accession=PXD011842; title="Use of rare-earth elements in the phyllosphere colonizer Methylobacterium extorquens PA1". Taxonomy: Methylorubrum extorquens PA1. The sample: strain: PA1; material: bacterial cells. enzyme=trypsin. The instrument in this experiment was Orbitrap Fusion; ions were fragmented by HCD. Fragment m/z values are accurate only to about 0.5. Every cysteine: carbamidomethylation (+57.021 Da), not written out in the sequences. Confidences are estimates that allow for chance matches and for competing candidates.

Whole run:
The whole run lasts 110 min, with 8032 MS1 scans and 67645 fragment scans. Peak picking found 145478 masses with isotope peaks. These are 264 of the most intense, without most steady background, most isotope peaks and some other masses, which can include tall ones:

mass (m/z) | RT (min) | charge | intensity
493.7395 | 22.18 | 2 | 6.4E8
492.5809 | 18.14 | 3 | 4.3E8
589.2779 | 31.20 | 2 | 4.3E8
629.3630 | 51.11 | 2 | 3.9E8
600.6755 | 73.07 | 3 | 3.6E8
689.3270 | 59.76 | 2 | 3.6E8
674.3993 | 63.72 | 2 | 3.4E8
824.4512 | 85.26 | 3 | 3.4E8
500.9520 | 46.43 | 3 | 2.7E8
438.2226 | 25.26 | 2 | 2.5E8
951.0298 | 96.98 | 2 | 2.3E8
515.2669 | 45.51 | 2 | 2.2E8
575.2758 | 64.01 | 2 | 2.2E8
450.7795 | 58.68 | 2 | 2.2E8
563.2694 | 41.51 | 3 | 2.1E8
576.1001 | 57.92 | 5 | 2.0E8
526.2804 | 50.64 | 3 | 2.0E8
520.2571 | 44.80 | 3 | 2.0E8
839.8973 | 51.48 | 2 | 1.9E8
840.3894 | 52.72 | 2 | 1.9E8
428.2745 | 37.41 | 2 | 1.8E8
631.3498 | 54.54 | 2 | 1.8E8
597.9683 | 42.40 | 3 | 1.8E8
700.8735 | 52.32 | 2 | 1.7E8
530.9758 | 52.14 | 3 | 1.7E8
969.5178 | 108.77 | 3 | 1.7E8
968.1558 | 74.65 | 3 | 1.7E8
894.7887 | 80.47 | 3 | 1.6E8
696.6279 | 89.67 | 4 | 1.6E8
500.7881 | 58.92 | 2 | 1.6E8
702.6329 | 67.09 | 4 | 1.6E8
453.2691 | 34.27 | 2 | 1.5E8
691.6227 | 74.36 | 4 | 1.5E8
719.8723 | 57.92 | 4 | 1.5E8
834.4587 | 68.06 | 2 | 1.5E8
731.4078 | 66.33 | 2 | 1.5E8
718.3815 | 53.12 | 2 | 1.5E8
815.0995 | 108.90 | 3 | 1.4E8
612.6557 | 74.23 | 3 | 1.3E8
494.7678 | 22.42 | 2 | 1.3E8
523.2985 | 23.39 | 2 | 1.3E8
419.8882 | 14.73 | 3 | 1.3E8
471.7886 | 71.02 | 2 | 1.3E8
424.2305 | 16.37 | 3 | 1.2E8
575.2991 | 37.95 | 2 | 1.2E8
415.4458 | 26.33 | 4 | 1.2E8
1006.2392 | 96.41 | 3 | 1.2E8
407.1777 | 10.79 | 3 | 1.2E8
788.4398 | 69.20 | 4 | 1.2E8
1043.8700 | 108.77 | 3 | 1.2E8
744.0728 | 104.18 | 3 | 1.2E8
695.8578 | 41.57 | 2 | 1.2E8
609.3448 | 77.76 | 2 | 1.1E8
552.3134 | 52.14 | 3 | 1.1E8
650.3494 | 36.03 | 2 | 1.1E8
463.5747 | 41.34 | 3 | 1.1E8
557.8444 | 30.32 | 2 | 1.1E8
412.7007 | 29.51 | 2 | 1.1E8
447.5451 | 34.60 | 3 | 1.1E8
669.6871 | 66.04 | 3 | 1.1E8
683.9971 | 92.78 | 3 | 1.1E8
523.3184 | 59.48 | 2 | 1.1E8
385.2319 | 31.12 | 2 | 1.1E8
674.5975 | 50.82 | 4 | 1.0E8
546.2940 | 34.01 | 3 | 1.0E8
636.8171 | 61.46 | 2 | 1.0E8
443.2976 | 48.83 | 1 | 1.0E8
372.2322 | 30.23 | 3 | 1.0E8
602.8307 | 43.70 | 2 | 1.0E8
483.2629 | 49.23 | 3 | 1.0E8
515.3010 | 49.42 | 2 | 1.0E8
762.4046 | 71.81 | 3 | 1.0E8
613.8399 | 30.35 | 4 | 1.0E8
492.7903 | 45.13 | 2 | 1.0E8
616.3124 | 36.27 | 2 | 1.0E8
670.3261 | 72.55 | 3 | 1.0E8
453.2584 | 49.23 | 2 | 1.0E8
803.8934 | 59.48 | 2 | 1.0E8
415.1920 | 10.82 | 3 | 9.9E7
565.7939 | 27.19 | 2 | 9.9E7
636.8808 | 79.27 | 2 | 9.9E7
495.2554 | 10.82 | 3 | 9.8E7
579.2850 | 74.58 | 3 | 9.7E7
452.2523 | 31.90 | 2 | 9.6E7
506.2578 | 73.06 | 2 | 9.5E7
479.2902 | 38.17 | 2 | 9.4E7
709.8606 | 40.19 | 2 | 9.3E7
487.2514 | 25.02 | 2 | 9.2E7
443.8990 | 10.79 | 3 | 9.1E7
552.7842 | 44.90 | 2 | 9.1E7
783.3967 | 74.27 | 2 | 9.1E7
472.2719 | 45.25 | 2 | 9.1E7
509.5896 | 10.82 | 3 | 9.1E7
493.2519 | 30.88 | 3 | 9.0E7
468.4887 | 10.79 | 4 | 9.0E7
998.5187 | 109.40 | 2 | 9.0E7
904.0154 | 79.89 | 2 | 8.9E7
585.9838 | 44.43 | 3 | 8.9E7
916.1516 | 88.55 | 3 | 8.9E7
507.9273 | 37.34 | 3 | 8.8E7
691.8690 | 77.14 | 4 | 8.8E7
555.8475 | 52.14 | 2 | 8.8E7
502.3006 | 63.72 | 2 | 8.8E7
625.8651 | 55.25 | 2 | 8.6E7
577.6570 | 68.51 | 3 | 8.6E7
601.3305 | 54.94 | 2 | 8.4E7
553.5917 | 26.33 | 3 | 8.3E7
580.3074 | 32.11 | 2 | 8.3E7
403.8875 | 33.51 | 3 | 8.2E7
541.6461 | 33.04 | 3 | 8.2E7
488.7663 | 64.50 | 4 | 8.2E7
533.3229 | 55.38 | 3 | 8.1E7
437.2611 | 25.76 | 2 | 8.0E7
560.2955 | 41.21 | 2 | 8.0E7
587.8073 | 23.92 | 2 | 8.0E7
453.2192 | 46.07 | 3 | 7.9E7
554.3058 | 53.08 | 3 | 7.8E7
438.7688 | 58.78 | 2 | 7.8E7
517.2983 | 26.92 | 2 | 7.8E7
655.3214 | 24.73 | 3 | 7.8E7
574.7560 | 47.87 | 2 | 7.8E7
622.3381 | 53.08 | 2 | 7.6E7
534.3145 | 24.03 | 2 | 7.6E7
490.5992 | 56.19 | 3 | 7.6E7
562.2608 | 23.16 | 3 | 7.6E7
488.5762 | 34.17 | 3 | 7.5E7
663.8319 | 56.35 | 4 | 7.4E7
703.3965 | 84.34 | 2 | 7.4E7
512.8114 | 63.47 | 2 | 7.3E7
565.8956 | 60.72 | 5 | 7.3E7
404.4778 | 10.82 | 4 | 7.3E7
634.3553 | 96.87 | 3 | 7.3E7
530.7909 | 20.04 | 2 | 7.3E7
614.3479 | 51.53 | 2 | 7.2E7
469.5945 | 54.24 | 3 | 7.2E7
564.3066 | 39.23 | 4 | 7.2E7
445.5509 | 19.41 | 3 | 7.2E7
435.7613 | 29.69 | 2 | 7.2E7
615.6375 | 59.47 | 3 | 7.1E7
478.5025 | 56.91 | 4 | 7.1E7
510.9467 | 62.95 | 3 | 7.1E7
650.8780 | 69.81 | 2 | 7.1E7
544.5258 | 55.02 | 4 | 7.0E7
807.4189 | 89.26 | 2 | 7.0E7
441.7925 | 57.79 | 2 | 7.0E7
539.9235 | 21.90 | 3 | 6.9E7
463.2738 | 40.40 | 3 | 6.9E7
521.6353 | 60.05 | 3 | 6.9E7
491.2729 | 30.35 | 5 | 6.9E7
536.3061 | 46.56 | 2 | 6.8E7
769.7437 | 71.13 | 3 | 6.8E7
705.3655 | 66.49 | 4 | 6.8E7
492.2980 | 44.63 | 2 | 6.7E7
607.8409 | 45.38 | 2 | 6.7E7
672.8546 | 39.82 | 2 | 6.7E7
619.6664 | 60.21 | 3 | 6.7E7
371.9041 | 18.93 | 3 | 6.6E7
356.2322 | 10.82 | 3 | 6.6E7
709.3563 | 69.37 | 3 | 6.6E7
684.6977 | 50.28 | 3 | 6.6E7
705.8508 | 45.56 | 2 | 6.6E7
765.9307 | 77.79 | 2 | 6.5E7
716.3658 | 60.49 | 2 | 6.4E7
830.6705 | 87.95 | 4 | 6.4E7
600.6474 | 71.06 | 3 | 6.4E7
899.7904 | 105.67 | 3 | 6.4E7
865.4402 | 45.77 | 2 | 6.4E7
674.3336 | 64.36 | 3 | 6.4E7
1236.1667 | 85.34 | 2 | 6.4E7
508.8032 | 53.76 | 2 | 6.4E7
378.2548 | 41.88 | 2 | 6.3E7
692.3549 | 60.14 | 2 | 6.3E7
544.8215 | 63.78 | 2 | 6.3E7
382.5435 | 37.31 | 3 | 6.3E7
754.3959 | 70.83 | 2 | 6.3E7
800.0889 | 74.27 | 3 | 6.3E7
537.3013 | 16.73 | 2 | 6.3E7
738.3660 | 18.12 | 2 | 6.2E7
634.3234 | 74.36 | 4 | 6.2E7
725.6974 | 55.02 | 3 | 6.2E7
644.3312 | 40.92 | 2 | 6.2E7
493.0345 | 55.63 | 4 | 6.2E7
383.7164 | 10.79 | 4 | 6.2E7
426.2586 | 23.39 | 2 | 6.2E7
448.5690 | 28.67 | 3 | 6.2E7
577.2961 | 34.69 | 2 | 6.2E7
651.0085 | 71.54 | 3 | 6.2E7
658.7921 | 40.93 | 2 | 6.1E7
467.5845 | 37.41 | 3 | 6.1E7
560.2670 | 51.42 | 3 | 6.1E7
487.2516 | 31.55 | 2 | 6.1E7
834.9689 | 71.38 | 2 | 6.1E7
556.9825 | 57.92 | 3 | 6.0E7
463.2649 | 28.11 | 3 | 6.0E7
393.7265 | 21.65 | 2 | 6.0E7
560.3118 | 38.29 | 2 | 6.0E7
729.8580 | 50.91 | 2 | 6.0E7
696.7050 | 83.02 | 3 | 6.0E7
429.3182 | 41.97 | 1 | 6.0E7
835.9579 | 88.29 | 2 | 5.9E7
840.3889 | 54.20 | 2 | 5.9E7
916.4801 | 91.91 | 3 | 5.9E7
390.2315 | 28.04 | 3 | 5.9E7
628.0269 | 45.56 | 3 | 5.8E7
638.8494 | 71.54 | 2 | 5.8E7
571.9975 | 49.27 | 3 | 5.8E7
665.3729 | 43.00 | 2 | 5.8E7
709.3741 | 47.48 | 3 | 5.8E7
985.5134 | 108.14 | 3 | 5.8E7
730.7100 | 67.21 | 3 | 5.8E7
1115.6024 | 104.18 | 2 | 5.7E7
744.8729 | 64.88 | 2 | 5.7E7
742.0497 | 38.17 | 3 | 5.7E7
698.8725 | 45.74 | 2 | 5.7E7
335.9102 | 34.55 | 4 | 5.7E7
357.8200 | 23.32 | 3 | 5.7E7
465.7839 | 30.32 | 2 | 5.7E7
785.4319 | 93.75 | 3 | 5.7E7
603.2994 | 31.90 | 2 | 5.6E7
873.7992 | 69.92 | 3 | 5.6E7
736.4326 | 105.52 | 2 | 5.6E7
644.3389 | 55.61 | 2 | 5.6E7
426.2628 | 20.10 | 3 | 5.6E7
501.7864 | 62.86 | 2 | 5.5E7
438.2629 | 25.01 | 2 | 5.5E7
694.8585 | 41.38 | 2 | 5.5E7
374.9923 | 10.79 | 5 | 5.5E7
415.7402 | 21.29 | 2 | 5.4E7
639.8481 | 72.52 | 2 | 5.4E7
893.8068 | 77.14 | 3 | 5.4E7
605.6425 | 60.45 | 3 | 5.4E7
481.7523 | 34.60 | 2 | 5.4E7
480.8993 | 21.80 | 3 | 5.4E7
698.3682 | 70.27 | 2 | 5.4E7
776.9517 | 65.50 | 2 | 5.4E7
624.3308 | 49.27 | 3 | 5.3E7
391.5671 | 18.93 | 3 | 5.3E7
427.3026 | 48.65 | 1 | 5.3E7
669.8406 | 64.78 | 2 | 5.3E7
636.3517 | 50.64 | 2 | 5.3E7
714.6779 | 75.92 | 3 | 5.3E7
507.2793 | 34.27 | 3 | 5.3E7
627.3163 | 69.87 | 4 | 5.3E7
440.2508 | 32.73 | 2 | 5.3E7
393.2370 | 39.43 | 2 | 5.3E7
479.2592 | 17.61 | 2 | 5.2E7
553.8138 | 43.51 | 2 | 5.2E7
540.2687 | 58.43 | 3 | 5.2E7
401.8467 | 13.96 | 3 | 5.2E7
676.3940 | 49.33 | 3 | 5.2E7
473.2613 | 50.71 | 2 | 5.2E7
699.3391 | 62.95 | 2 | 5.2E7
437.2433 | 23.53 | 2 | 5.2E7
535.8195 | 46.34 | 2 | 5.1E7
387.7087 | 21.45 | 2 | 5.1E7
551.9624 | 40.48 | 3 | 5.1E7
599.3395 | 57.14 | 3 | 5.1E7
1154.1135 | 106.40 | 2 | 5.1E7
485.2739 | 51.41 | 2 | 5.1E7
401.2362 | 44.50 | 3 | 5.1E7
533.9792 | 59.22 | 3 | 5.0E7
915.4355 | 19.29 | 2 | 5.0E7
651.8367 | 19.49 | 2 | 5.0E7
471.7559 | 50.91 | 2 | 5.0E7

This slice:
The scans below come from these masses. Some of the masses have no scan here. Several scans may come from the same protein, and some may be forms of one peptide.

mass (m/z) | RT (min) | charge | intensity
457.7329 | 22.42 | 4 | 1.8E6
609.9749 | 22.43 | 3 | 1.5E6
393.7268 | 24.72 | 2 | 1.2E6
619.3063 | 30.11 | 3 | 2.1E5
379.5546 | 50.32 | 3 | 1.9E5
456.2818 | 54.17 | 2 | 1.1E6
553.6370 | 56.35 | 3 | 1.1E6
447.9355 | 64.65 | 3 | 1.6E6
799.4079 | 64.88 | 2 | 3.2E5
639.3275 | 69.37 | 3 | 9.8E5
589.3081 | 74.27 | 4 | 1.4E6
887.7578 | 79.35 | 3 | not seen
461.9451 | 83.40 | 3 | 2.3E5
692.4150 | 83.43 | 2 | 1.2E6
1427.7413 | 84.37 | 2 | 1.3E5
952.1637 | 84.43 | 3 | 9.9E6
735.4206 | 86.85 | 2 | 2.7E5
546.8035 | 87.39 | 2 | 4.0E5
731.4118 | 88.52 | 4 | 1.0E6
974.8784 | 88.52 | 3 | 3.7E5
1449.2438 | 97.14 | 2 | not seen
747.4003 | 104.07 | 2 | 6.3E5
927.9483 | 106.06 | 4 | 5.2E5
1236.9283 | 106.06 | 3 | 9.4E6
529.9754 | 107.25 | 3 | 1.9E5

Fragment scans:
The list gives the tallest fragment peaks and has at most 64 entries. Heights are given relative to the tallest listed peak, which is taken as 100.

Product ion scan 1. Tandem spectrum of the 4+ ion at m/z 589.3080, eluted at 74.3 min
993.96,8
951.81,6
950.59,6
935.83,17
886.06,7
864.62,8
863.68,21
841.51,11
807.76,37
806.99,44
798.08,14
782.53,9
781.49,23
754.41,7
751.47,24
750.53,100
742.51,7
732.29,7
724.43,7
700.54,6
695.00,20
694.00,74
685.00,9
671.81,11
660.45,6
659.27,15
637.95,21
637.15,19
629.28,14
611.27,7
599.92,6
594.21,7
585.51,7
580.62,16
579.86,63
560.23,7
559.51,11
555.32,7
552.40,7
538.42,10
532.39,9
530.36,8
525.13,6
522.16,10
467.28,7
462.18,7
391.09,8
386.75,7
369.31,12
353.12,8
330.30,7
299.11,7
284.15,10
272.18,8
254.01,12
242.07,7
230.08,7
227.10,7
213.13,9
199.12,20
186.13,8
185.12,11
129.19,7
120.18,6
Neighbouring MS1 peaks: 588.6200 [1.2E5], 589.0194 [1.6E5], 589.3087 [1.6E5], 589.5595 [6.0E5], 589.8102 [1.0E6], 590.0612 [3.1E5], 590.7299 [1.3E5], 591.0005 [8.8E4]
Peak assignments: {"120.18": "imm F", "299.11": "b3", "330.30": "y5++", "353.12": "b4-NH3", "467.28": "b5-H2O", "522.16": "y4", "525.13": "b6-NH3", "530.36": "y8++", "532.39": "b11-H2O++ or y13-H2O+++", "538.42": "y13+++", "579.86": "y9++", "611.27": "b7-H2O", "629.28": "b7", "637.15": "y10++", "659.27": "y5", "660.45": "y5 M+1", "685.00": "y11-H2O++", "694.00": "y11++", "724.43": "b8-H2O", "742.51": "b8", "750.53": "y12++", "798.08": "y13-H2O++", "806.99": "y13++", "863.68": "y14++", "935.83": "y16++", "950.59": "b10-H2O"}
Interpretation: QGLADGSLLLIDVREDHEFAR, probability 99%

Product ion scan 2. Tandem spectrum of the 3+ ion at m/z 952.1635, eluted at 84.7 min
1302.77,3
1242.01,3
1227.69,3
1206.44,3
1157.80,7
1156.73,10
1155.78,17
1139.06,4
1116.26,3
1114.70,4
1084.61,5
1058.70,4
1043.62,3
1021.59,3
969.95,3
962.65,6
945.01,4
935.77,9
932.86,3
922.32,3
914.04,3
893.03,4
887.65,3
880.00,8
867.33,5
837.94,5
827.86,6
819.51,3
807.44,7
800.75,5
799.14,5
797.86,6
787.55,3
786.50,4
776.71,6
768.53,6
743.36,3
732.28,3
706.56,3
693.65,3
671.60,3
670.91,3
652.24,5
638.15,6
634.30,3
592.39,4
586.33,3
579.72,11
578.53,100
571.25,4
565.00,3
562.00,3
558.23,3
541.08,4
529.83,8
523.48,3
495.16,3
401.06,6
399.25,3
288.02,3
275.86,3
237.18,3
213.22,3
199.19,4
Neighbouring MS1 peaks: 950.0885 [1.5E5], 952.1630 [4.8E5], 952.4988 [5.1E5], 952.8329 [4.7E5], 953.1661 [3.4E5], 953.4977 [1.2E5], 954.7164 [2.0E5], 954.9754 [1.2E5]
Peak assignments: {"578.53": "y10++", "586.33": "b5", "1043.62": "b10", "1058.70": "y9", "1155.78": "y10", "1156.73": "y10 M+1", "1227.69": "b25++", "1302.77": "b13"}
Interpretation: GLHDYTVVTGTGTPDGGAPPYQVVALLR, probability 90%

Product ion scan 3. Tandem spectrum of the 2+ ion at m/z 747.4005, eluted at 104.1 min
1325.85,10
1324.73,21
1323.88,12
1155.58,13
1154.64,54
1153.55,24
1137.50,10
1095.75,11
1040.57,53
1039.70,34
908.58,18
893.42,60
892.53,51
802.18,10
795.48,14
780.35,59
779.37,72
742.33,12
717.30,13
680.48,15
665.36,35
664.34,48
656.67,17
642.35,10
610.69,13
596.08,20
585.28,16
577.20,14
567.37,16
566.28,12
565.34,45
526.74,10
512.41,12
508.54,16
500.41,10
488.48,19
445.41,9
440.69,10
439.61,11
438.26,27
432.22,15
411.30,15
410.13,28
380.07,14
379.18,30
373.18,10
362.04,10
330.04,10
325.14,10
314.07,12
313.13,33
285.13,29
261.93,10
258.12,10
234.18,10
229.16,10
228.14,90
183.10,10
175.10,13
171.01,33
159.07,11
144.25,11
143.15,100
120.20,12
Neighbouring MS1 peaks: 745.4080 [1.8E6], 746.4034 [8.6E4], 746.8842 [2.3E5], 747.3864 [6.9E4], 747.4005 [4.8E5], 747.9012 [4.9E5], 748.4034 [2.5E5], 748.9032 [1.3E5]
Peak assignments: {"120.20": "imm F", "143.15": "a2", "159.07": "imm W", "171.01": "b2", "175.10": "y1", "228.14": "b3", "379.18": "y3", "438.26": "b5-NH3", "565.34": "y4", "566.28": "y4 M+1", "577.20": "y9++", "585.28": "b6-NH3", "664.34": "y5", "779.37": "y6", "892.53": "y7", "1039.70": "y8", "1153.55": "y9", "1154.64": "b11-H2O"}
Interpretation: AVGLNFIDVWGFR, probability 99%

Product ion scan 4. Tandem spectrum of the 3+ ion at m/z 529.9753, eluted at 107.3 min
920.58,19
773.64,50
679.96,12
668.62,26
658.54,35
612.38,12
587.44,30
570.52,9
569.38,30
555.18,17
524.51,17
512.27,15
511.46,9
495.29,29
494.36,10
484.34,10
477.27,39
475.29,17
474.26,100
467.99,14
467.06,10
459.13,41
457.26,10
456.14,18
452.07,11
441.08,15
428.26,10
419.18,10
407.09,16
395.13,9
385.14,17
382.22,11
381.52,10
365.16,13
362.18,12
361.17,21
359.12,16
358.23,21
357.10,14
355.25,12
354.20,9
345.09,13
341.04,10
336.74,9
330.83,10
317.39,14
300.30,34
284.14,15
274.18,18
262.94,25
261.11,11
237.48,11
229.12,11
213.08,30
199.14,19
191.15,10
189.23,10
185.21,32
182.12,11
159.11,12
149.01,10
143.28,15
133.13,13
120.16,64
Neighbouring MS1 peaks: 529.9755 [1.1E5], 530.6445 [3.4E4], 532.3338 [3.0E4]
Peak assignments: {"120.16": "imm F", "185.21": "a2", "213.08": "b2", "274.18": "y2", "284.14": "b3", "361.17": "y3", "474.26": "y4", "475.29": "y4 M+1", "569.38": "b6", "570.52": "b6 M+1", "587.44": "y5", "658.54": "y6", "668.62": "b7", "773.64": "y7", "920.58": "y8"}
Interpretation: IVAVADVFDALISVR, probability 99%

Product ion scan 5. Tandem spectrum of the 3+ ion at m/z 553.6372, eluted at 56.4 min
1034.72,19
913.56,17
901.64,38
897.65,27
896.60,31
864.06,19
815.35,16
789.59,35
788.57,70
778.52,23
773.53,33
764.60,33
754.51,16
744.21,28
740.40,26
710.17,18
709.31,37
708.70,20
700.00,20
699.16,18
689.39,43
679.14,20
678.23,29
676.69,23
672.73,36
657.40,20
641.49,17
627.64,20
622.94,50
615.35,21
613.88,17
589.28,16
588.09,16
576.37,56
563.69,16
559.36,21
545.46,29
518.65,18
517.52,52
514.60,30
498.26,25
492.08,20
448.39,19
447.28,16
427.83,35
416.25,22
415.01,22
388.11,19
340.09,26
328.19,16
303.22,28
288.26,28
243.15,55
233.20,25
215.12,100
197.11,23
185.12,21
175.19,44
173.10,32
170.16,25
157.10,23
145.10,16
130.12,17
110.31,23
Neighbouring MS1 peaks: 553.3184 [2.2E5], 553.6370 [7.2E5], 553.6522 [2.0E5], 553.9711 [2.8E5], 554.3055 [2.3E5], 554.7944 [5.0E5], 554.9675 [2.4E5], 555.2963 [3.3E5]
Peak assignments: {"175.19": "y1", "215.12": "a2", "243.15": "b2", "303.22": "y2", "328.19": "a3", "559.36": "y10++ or y5-NH3", "576.37": "y5", "657.40": "b6", "689.39": "y6", "709.31": "y13++", "740.40": "b7-H2O", "773.53": "y14++", "788.57": "y7", "789.59": "y7 M+1", "901.64": "y8"}
Interpretation: IELADDTLVISGEKR, probability 99%

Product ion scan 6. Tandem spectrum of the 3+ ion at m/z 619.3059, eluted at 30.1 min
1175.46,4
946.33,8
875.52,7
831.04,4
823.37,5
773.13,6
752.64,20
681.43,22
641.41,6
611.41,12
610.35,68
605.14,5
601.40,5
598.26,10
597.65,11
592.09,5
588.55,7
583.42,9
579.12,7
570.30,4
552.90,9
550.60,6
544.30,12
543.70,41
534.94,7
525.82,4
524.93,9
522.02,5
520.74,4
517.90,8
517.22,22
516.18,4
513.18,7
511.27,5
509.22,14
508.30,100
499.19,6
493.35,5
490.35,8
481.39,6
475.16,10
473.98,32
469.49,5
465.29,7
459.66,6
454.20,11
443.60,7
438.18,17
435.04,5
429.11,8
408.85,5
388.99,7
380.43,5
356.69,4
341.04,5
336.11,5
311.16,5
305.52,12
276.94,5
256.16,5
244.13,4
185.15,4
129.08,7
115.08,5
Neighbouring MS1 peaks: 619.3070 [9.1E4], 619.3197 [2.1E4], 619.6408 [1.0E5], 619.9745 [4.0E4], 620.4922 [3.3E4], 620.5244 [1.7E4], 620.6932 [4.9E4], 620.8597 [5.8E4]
Peak assignments: {"438.18": "b8++", "473.98": "b9++", "508.30": "b10-H2O++", "517.22": "b10++", "524.93": "y16-H2O+++ or y16-NH3+++", "543.70": "b11-H2O++", "552.90": "b11++", "610.35": "y5", "611.41": "y5 M+1", "681.43": "y6", "823.37": "y8", "946.33": "b9", "1175.46": "b12"}
Interpretation: [Formyl]-HTHAPSTDASAAAPPLQR, probability 45%

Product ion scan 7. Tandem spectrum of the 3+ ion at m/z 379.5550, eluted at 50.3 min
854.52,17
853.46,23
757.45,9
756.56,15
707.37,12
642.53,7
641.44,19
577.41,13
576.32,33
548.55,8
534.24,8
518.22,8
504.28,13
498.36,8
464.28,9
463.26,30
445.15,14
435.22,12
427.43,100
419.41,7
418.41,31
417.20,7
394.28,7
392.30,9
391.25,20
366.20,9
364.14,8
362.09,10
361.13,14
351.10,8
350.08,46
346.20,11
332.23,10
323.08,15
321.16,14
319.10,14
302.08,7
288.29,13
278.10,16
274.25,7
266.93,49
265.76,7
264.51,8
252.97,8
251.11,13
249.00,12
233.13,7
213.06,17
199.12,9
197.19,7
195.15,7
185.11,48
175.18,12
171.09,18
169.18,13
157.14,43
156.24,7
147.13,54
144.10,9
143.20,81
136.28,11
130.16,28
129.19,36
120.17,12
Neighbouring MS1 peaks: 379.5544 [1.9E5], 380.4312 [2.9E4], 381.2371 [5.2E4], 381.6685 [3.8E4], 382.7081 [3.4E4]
Peak assignments: {"129.19": "y1-H2O", "147.13": "y1", "157.14": "a2", "185.11": "b2", "249.00": "b5++", "252.97": "y6+++ or y4++", "278.10": "y2", "321.16": "y5++", "391.25": "y3", "418.41": "y7-H2O++", "427.43": "y7++", "504.28": "y4", "641.44": "y5", "642.53": "y5 M+1", "756.56": "y6", "757.45": "y6 M+1", "853.46": "y7"}
Interpretation: IAVPDHILMK, probability 99%

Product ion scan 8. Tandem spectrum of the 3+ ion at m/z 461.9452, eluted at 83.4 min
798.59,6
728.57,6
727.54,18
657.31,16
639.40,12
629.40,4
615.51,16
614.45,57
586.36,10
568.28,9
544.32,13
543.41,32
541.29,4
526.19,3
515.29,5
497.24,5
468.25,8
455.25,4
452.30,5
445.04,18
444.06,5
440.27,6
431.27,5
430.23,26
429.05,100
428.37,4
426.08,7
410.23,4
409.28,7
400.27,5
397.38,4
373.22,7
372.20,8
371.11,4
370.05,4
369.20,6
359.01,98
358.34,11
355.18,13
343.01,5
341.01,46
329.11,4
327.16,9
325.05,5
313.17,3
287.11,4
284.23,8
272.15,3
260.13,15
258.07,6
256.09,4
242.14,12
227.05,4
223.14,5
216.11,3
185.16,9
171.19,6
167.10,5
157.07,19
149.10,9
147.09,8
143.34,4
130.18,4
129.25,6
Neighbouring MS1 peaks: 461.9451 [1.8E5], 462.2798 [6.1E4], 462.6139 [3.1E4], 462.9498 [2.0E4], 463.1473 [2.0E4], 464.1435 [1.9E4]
Peak assignments: {"147.09": "y1", "171.19": "b2", "242.14": "y2-H2O", "260.13": "y2", "440.27": "b5-H2O", "515.29": "b6", "543.41": "y5", "544.32": "y5 M+1", "568.28": "b7-H2O", "586.36": "b7", "614.45": "y6", "615.51": "y6 M+1", "657.31": "b8", "727.54": "y7", "728.57": "y7 M+1", "798.59": "y8"}
Interpretation: LGEASGAALALGLLK, probability 99%

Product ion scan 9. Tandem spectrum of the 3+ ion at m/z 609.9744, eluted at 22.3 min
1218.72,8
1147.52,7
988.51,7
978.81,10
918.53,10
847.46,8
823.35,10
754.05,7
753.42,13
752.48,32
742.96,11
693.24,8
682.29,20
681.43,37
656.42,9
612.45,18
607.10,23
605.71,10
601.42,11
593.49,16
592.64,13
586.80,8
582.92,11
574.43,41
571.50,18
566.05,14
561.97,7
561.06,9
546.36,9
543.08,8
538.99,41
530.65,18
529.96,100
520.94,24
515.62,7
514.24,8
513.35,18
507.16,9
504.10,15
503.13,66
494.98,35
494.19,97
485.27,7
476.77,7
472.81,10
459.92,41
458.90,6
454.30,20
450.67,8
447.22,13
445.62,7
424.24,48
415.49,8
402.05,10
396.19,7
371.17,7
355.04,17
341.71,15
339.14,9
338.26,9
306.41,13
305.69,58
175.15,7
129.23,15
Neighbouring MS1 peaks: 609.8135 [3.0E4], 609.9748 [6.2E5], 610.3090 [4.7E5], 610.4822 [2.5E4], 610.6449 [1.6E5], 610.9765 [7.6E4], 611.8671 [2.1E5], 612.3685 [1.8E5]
Peak assignments: {"175.15": "y1", "305.69": "y5++", "424.24": "b8++", "447.22": "b4", "450.67": "b9-H2O++", "459.92": "b9++", "494.19": "b10-H2O++", "503.13": "b10++", "513.35": "y4", "514.24": "y4 M+1", "529.96": "b11-H2O++", "538.99": "b11++", "574.43": "b12++", "681.43": "y6", "682.29": "y6 M+1", "752.48": "y7", "753.42": "y7 M+1", "823.35": "y8", "847.46": "b8", "918.53": "b9", "1147.52": "b12", "1218.72": "b13"}
Interpretation: HTHAPSTDASAAAPPLQR, probability 99%

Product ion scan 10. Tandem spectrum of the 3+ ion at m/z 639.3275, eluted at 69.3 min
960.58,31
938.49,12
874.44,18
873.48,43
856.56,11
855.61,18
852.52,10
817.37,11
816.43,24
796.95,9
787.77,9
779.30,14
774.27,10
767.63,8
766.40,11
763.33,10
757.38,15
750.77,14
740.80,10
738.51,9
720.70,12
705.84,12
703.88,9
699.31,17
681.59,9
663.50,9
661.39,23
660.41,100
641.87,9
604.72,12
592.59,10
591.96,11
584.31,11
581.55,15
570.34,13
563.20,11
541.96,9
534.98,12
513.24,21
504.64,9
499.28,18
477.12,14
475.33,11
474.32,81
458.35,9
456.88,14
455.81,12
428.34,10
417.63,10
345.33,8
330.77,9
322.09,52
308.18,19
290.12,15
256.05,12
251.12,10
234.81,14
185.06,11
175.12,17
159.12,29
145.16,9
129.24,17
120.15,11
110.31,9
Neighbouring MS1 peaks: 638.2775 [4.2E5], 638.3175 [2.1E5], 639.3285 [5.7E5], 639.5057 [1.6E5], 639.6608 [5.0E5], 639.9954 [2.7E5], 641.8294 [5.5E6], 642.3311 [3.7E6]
Peak assignments: {"159.12": "imm W", "175.12": "y1", "308.18": "b3", "474.32": "y4", "475.33": "y4 M+1", "541.96": "b11-H2O++", "570.34": "b12-H2O++", "584.31": "b5", "660.41": "y5", "661.39": "y5 M+1", "699.31": "b6", "816.43": "y7", "817.37": "y7 M+1", "873.48": "y8", "874.44": "y8 M+1", "938.49": "b9-H2O", "960.58": "y9"}
Interpretation: GIHYIDVGTSGGVWGLER, probability 99%

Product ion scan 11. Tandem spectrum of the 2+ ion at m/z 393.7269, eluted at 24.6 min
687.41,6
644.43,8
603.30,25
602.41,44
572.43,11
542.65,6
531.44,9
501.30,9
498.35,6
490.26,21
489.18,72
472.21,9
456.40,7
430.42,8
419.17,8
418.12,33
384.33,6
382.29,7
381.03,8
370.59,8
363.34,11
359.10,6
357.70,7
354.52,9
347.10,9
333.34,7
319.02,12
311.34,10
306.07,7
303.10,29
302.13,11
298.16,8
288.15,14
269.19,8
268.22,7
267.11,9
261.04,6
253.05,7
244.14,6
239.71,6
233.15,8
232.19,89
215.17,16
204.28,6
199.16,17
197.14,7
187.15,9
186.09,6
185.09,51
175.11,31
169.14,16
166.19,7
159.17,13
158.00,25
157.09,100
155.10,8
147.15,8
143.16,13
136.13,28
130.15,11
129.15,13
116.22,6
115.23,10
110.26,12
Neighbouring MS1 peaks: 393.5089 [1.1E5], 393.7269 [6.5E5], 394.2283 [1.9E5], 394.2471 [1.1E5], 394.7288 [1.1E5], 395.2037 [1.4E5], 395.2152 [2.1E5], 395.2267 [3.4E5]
Peak assignments: {"157.09": "a2 or y1-H2O", "175.11": "y1", "185.09": "b2", "215.17": "y2-NH3", "232.19": "y2", "298.16": "b3", "347.10": "y3", "418.12": "y4", "419.17": "y4 M+1", "472.21": "y5-NH3", "489.18": "y5", "490.26": "y5 M+1", "602.41": "y6"}
Interpretation: ALIAADGR, probability 95%

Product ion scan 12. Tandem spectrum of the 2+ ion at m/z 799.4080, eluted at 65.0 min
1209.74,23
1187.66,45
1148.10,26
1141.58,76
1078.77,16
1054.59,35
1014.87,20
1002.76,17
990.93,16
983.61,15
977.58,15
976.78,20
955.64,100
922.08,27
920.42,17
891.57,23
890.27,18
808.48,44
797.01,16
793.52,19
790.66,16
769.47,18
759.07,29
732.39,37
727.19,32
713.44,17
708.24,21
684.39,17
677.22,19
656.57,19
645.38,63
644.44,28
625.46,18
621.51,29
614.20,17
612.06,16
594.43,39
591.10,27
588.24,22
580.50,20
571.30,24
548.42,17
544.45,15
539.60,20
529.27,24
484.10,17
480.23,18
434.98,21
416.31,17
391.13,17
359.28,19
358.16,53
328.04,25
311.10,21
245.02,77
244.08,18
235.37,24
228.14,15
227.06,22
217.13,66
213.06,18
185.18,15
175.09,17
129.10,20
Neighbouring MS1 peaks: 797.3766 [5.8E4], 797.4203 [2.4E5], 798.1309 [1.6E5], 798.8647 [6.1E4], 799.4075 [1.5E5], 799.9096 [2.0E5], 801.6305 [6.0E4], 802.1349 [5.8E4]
Peak assignments: {"175.09": "y1", "217.13": "a2", "245.02": "b2", "358.16": "b3", "359.28": "b3 M+1", "544.45": "b5", "548.42": "y6", "571.30": "y11++", "625.46": "b6-H2O", "645.38": "y7", "790.66": "precursor-H2O++", "808.48": "y8", "955.64": "y9", "1054.59": "y10", "1141.58": "y11"}
Interpretation: MILVSVM[Oxidation]YPSGAGTR, probability 99%

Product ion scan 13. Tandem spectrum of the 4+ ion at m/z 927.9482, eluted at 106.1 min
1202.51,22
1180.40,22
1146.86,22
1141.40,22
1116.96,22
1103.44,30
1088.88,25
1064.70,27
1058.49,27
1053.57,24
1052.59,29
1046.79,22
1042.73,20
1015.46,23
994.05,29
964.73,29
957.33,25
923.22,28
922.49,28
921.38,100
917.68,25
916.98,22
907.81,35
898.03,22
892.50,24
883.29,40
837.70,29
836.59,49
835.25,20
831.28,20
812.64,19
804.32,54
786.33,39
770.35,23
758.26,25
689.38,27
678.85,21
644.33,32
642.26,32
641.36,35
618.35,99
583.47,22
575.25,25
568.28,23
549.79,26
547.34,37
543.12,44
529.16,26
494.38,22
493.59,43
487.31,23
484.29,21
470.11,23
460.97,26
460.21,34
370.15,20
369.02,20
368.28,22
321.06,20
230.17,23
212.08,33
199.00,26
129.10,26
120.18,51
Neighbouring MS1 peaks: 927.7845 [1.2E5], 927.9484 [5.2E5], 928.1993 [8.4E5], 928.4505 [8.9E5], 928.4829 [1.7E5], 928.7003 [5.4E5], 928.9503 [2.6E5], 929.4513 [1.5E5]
Peak assignments: {"120.18": "imm F", "230.17": "b3", "460.21": "y4", "487.31": "b6", "547.34": "y5", "583.47": "y11++", "618.35": "y6", "641.36": "b8", "689.38": "y7", "770.35": "b9", "836.59": "y8", "837.70": "y8 M+1", "1052.59": "y10", "1053.57": "y10 M+1", "1202.51": "b13"}
Interpretation: SAAAADGPEIFGDIPNFTDTQPTVQLSEFAASEVRG, probability 90%

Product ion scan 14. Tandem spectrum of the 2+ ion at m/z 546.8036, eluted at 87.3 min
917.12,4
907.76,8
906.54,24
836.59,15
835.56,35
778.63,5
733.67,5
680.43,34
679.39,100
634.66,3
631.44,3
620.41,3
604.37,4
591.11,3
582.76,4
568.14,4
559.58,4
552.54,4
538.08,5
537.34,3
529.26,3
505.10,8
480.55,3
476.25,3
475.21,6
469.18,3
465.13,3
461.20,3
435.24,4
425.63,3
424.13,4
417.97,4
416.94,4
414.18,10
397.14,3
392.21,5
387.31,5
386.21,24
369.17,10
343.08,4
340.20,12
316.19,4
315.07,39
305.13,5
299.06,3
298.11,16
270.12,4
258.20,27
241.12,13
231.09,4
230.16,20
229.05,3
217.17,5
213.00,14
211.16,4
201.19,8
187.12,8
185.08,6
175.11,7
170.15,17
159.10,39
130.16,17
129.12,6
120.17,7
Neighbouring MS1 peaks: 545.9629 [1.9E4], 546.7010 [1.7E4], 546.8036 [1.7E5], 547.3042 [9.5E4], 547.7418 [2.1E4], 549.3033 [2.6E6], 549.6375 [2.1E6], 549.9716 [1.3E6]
Peak assignments: {"120.17": "imm F", "175.11": "y1", "230.16": "a2", "241.12": "b2-NH3", "258.20": "b2", "298.11": "b3-NH3", "315.07": "b3", "340.20": "y5++", "386.21": "a4", "414.18": "b4", "435.24": "y3", "679.39": "y5", "680.43": "y5 M+1", "835.56": "y7", "836.59": "y7 M+1", "906.54": "y8"}
Interpretation: WAGVPFFLR, probability 99%

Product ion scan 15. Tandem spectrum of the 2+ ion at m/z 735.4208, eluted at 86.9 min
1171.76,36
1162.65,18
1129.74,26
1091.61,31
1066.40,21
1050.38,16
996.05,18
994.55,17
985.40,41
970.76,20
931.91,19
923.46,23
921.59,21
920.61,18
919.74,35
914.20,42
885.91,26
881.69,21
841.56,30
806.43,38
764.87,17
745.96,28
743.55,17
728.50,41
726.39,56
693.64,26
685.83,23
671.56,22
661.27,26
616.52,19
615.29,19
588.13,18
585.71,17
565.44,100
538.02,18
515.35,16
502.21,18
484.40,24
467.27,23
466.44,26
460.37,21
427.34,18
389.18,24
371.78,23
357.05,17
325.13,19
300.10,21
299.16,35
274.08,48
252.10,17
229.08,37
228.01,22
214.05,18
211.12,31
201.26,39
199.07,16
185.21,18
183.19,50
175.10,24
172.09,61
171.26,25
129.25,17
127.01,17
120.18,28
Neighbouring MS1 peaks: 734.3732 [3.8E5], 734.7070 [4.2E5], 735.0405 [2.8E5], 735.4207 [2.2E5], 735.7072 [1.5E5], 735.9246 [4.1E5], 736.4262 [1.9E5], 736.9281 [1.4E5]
Peak assignments: {"175.10": "y1", "274.08": "y2", "299.16": "b3", "389.18": "y3", "502.21": "y4", "615.29": "y5", "671.56": "y13++", "726.39": "precursor-H2O++", "728.50": "y6", "841.56": "y7", "985.40": "y9", "1171.76": "y11"}
Interpretation: QGLADGSLLLIDVR, probability 99%

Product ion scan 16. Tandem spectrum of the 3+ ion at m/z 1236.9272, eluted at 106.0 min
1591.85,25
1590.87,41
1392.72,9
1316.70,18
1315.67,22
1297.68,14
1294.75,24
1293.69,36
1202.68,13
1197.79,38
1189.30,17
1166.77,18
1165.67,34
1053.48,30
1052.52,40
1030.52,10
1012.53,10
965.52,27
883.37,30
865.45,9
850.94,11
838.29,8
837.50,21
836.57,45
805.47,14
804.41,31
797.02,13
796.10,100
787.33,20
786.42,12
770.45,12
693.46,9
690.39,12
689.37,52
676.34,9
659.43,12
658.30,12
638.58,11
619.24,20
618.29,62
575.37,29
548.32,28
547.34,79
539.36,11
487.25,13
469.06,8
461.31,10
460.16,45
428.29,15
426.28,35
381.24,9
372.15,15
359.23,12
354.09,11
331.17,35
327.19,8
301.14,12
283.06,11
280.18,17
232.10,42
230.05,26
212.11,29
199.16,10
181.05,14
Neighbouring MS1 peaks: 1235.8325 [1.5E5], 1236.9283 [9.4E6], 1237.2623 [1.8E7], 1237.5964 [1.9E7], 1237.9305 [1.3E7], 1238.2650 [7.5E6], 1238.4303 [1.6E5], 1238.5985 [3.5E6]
Same neutral mass as scan 13, in a different charge state and at about the same time. Recurring here: that scan's b9, b13, y4, y5, y6, y7, y8 and y10.
Peak assignments: {"212.11": "b3-H2O", "230.05": "b3", "232.10": "y2", "301.14": "b4", "331.17": "y3", "372.15": "b5", "460.16": "y4", "461.31": "y4 M+1", "469.06": "b6-H2O", "487.25": "b6", "547.34": "y5", "548.32": "y5 M+1", "618.29": "y6", "619.24": "y6 M+1", "658.30": "b14++", "689.37": "y7", "690.39": "y7 M+1", "770.45": "b9", "796.10": "y15++", "836.57": "y8", "837.50": "y8 M+1", "865.45": "b10-H2O", "883.37": "b10", "965.52": "y9", "1012.53": "b11-H2O", "1030.52": "b11", "1052.52": "y10", "1053.48": "y10 M+1", "1165.67": "y11", "1166.77": "y11 M+1", "1197.79": "y22++", "1202.68": "b13", "1293.69": "y12", "1294.75": "y12 M+1", "1297.68": "b14-H2O", "1315.67": "b14", "1316.70": "b14 M+1", "1392.72": "y13", "1590.87": "y15", "1591.85": "y15 M+1"}
Interpretation: SAAAADGPEIFGDIPNFTDTQPTVQLSEFAASEVRG, probability 99%

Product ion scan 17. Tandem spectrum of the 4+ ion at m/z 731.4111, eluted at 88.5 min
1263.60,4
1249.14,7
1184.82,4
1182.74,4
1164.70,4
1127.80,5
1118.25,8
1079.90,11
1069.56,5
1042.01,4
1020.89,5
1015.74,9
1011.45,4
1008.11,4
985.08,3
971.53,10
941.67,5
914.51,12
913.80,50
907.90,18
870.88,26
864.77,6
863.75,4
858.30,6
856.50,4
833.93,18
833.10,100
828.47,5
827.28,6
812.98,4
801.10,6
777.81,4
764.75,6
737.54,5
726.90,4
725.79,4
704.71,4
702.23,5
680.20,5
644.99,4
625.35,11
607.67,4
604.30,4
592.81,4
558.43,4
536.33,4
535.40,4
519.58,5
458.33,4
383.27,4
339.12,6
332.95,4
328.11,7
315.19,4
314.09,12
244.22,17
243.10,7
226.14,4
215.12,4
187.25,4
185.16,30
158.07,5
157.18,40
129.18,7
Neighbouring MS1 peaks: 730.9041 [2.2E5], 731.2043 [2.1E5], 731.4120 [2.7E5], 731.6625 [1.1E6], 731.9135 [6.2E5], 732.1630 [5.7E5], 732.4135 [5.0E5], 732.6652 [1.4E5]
Peak assignments: {"129.18": "y1-H2O", "157.18": "a2", "185.16": "b2", "226.14": "y2-H2O", "244.22": "y2", "314.09": "b3", "458.33": "y4", "833.10": "y24+++", "858.30": "y16++", "870.88": "y25+++", "907.90": "y26-H2O+++ or y26-NH3+++", "913.80": "y26+++", "941.67": "y9", "1015.74": "y19++", "1079.90": "y20++", "1164.70": "y22++", "1184.82": "y11"}
Interpretation: ALELPAGIKAEDIQASMDKGILTVTLPK, probability 99%

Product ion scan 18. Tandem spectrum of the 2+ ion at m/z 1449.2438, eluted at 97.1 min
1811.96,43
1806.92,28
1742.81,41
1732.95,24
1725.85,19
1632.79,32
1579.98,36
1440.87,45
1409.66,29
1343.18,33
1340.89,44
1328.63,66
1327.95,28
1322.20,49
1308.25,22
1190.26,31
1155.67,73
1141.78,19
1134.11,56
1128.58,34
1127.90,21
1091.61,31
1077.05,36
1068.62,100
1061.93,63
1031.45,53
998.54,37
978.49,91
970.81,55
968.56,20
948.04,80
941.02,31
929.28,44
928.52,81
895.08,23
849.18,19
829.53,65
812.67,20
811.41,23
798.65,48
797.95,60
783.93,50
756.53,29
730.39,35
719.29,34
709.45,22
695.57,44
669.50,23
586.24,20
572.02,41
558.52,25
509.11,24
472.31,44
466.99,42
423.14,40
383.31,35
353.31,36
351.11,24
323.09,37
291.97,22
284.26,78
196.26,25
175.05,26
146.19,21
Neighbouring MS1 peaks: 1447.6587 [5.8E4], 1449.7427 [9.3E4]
Peak assignments: nothing assigned
Interpretation: unidentified

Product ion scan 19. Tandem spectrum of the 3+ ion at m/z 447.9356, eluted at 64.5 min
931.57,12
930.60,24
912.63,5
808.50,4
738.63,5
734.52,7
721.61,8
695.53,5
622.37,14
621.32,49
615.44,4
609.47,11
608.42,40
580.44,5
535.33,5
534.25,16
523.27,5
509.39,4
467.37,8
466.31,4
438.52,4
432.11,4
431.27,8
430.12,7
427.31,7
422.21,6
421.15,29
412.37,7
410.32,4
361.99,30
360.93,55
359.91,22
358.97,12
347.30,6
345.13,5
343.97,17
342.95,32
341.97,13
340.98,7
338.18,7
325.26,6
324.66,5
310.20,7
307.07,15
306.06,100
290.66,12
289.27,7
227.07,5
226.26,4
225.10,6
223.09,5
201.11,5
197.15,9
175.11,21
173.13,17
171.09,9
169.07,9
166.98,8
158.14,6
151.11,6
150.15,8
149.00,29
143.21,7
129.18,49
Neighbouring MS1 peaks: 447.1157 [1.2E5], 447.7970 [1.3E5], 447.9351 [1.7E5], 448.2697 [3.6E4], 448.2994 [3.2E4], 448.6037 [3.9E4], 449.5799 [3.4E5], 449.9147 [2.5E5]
Peak assignments: {"171.09": "b2", "175.11": "y1", "306.06": "y2", "360.93": "b7++", "412.37": "b4", "421.15": "y3", "422.21": "y3 M+1", "509.39": "b5", "534.25": "y4", "535.33": "y4 M+1", "608.42": "b6", "609.47": "b6 M+1", "621.32": "y5", "622.37": "y5 M+1", "721.61": "b7", "734.52": "y6", "808.50": "b8", "930.60": "y8", "931.57": "y8 M+1"}
Interpretation: LGLKPVLSLDMR, probability 99%

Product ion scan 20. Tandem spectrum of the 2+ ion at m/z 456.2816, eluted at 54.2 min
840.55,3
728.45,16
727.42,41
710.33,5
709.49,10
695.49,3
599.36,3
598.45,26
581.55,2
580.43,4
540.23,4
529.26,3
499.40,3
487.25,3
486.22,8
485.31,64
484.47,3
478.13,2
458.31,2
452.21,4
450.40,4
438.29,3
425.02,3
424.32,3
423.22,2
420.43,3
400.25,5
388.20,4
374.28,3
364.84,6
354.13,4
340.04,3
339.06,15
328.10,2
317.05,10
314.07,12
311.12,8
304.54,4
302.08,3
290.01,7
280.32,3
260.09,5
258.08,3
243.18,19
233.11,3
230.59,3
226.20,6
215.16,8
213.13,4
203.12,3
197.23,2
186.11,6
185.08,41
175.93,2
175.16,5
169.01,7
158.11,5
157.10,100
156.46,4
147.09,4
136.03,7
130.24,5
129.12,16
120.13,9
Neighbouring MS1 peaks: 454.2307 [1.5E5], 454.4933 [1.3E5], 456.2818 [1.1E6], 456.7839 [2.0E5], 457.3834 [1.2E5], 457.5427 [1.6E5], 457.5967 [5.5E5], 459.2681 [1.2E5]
Peak assignments: {"129.12": "y1-H2O", "147.09": "y1", "157.10": "a2", "185.08": "b2", "243.18": "y2-NH3 or y5++", "260.09": "y2", "314.07": "b3", "317.05": "y3", "388.20": "y4", "485.31": "y5", "486.22": "y5 M+1", "598.45": "y6", "599.36": "y6 M+1", "709.49": "y7-H2O", "727.42": "y7", "728.45": "y7 M+1", "840.55": "y8"}
Interpretation: ALELPAGIK, probability 99%

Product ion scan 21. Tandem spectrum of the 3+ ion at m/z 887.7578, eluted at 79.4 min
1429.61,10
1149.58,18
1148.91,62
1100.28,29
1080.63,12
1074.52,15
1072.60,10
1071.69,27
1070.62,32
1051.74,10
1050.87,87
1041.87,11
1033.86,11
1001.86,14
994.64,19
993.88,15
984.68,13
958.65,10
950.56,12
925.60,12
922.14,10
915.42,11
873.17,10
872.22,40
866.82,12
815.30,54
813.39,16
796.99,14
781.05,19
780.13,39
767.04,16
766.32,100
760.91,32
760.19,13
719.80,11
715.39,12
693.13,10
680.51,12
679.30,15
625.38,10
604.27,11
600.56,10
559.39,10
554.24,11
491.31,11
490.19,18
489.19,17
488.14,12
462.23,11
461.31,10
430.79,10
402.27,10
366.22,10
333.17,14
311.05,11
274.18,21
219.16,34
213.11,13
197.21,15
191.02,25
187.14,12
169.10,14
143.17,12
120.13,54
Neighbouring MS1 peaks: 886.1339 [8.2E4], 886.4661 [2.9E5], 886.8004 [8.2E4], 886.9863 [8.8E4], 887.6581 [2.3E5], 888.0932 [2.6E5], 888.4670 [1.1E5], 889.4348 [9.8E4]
Peak assignments: {"120.13": "imm F", "191.02": "a2", "219.16": "b2", "366.22": "b3", "402.27": "y4-H2O", "604.27": "y6", "715.39": "y13++", "766.32": "y23+++", "815.30": "y24+++", "872.22": "y17++", "993.88": "y20++", "1050.87": "y21++", "1080.63": "y10", "1100.28": "y22++", "1148.91": "y23++", "1429.61": "y13"}
Interpretation: SMFPVNSGVGAQGPDHLTFDLADASK, probability 90%

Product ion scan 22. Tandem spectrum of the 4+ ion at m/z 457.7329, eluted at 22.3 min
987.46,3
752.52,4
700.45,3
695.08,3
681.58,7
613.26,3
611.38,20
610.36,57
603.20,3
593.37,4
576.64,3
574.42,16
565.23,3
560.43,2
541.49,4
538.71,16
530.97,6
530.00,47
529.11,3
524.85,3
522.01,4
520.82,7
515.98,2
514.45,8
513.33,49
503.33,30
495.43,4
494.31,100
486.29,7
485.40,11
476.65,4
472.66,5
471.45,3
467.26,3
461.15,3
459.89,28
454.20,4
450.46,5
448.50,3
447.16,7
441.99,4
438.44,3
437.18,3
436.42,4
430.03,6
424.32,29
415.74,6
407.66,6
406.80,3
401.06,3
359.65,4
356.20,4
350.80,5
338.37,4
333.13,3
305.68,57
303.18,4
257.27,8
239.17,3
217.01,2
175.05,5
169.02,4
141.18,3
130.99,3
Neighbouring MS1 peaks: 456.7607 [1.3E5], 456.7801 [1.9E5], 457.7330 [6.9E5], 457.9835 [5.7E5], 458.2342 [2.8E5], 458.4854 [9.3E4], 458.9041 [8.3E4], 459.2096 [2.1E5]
The same neutral mass as scan 9, in a different charge state and at about the same time. The peaks in common include that scan's b9++, b10++, b11++, b12++, y1, y4, y5++ and y7.
Peak assignments: {"175.05": "y1", "239.17": "b2", "303.18": "y2", "305.68": "y5++", "424.32": "b8++", "447.16": "b4", "459.89": "b9++", "494.31": "b10-H2O++", "503.33": "b10++", "513.33": "y4", "514.45": "y4 M+1", "538.71": "b11++", "574.42": "b12++", "593.37": "y5-NH3", "610.36": "y5", "611.38": "y5 M+1", "613.26": "b6-H2O", "752.52": "y7", "987.46": "b10-H2O"}
Interpretation: HTHAPSTDASAAAPPLQR, probability 99%

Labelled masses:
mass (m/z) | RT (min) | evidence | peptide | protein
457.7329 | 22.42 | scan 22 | HTHAPSTDASAAAPPLQR | Hsp20/alpha crystallin family protein (A0A1P8QR97)
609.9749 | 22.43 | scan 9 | HTHAPSTDASAAAPPLQR | Hsp20/alpha crystallin family protein (A0A1P8QR97)
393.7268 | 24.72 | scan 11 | ALIAADGR | Sulfurtransferase (A0AAX3WDZ6)
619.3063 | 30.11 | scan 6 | [Formyl]-HTHAPSTDASAAAPPLQR (only a guess) | Hsp20/alpha crystallin family protein (A0A1P8QR97), if the peptide is right
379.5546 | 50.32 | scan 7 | IAVPDHILMK | HD domain-containing protein (A0AAX3WQN0)
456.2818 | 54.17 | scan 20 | ALELPAGIK | Hsp20/alpha crystallin family protein (A0A1P8QR97)
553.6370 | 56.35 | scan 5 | IELADDTLVISGEKR | Hsp20/alpha crystallin family protein (A0A1P8QR97)
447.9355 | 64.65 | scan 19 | LGLKPVLSLDMR | cobT
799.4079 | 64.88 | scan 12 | MILVSVM[Oxidation]YPSGAGTR | Uncharacterized protein (A0A2N9AR11)
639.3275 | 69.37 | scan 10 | GIHYIDVGTSGGVWGLER | gnd
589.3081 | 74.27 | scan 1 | QGLADGSLLLIDVREDHEFAR | Sulfurtransferase (A0AAX3WDZ6)
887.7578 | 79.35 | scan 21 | SMFPVNSGVGAQGPDHLTFDLADASK | zwf
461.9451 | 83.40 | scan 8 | LGEASGAALALGLLK | cobT
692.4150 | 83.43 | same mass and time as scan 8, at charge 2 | LGEASGAALALGLLK | cobT
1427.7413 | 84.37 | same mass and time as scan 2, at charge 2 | GLHDYTVVTGTGTPDGGAPPYQVVALLR | Uncharacterized protein (A0A2N9AR11)
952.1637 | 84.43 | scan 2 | GLHDYTVVTGTGTPDGGAPPYQVVALLR | Uncharacterized protein (A0A2N9AR11)
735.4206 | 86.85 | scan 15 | QGLADGSLLLIDVR | Sulfurtransferase (A0AAX3WDZ6)
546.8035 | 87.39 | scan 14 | WAGVPFFLR | zwf
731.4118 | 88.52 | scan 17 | ALELPAGIKAEDIQASMDKGILTVTLPK | Hsp20/alpha crystallin family protein (A0A1P8QR97)
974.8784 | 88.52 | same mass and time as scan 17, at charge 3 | ALELPAGIKAEDIQASMDKGILTVTLPK | Hsp20/alpha crystallin family protein (A0A1P8QR97)
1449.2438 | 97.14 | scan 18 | unknown | -
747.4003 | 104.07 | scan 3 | AVGLNFIDVWGFR | Zinc-binding dehydrogenase (A0AAX3WEH0)
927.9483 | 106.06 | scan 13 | SAAAADGPEIFGDIPNFTDTQPTVQLSEFAASEVRG | Uncharacterized protein (A0A2N9AR11)
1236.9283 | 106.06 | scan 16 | SAAAADGPEIFGDIPNFTDTQPTVQLSEFAASEVRG | Uncharacterized protein (A0A2N9AR11)
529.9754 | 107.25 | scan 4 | IVAVADVFDALISVR | HD domain-containing protein (A0AAX3WQN0)

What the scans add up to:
- Scans 1, 11 and 15: 3 peptides of Sulfurtransferase (KEC54_25895, A0AAX3WDZ6, Methylorubrum extorquens). These scans cover residues 13-33 and 54-61 of its 107 residues.
- Scans 2, 12, 13 and 16: 3 peptides of Uncharacterized protein (TK0001_3166, A0A2N9AR11, Methylorubrum extorquens). These scans cover residues 1-15, 37-64 and 73-108 of its 108 residues.
- Scans 4 and 7: 2 peptides of HD domain-containing protein (KEC54_25585, A0AAX3WQN0, Methylorubrum extorquens). These scans cover residues 219-228 and 293-307 of its 354 residues.
- Scans 5, 9, 17, 20 and 22: 4 peptides of Hsp20/alpha crystallin family protein (KEC54_19230, A0A1P8QR97, Methylorubrum extorquens). These scans cover residues 12-29, 78-92 and 115-142 of its 158 residues. Scan 6 may belong here too.
- Scans 8 and 19: 2 peptides of Nicotinate-nucleotide--dimethylbenzimidazole phosphoribosyltransferase (cobT, A0A1S1NZ00, Methylorubrum extorquens). These scans cover residues 296-322 of its 345 residues.
- Scans 14 and 21: 2 peptides of Glucose-6-phosphate 1-dehydrogenase (zwf, A0AAX3WJQ7, Methylorubrum extorquens). These scans cover residues 332-340 and 362-387 of its 500 residues.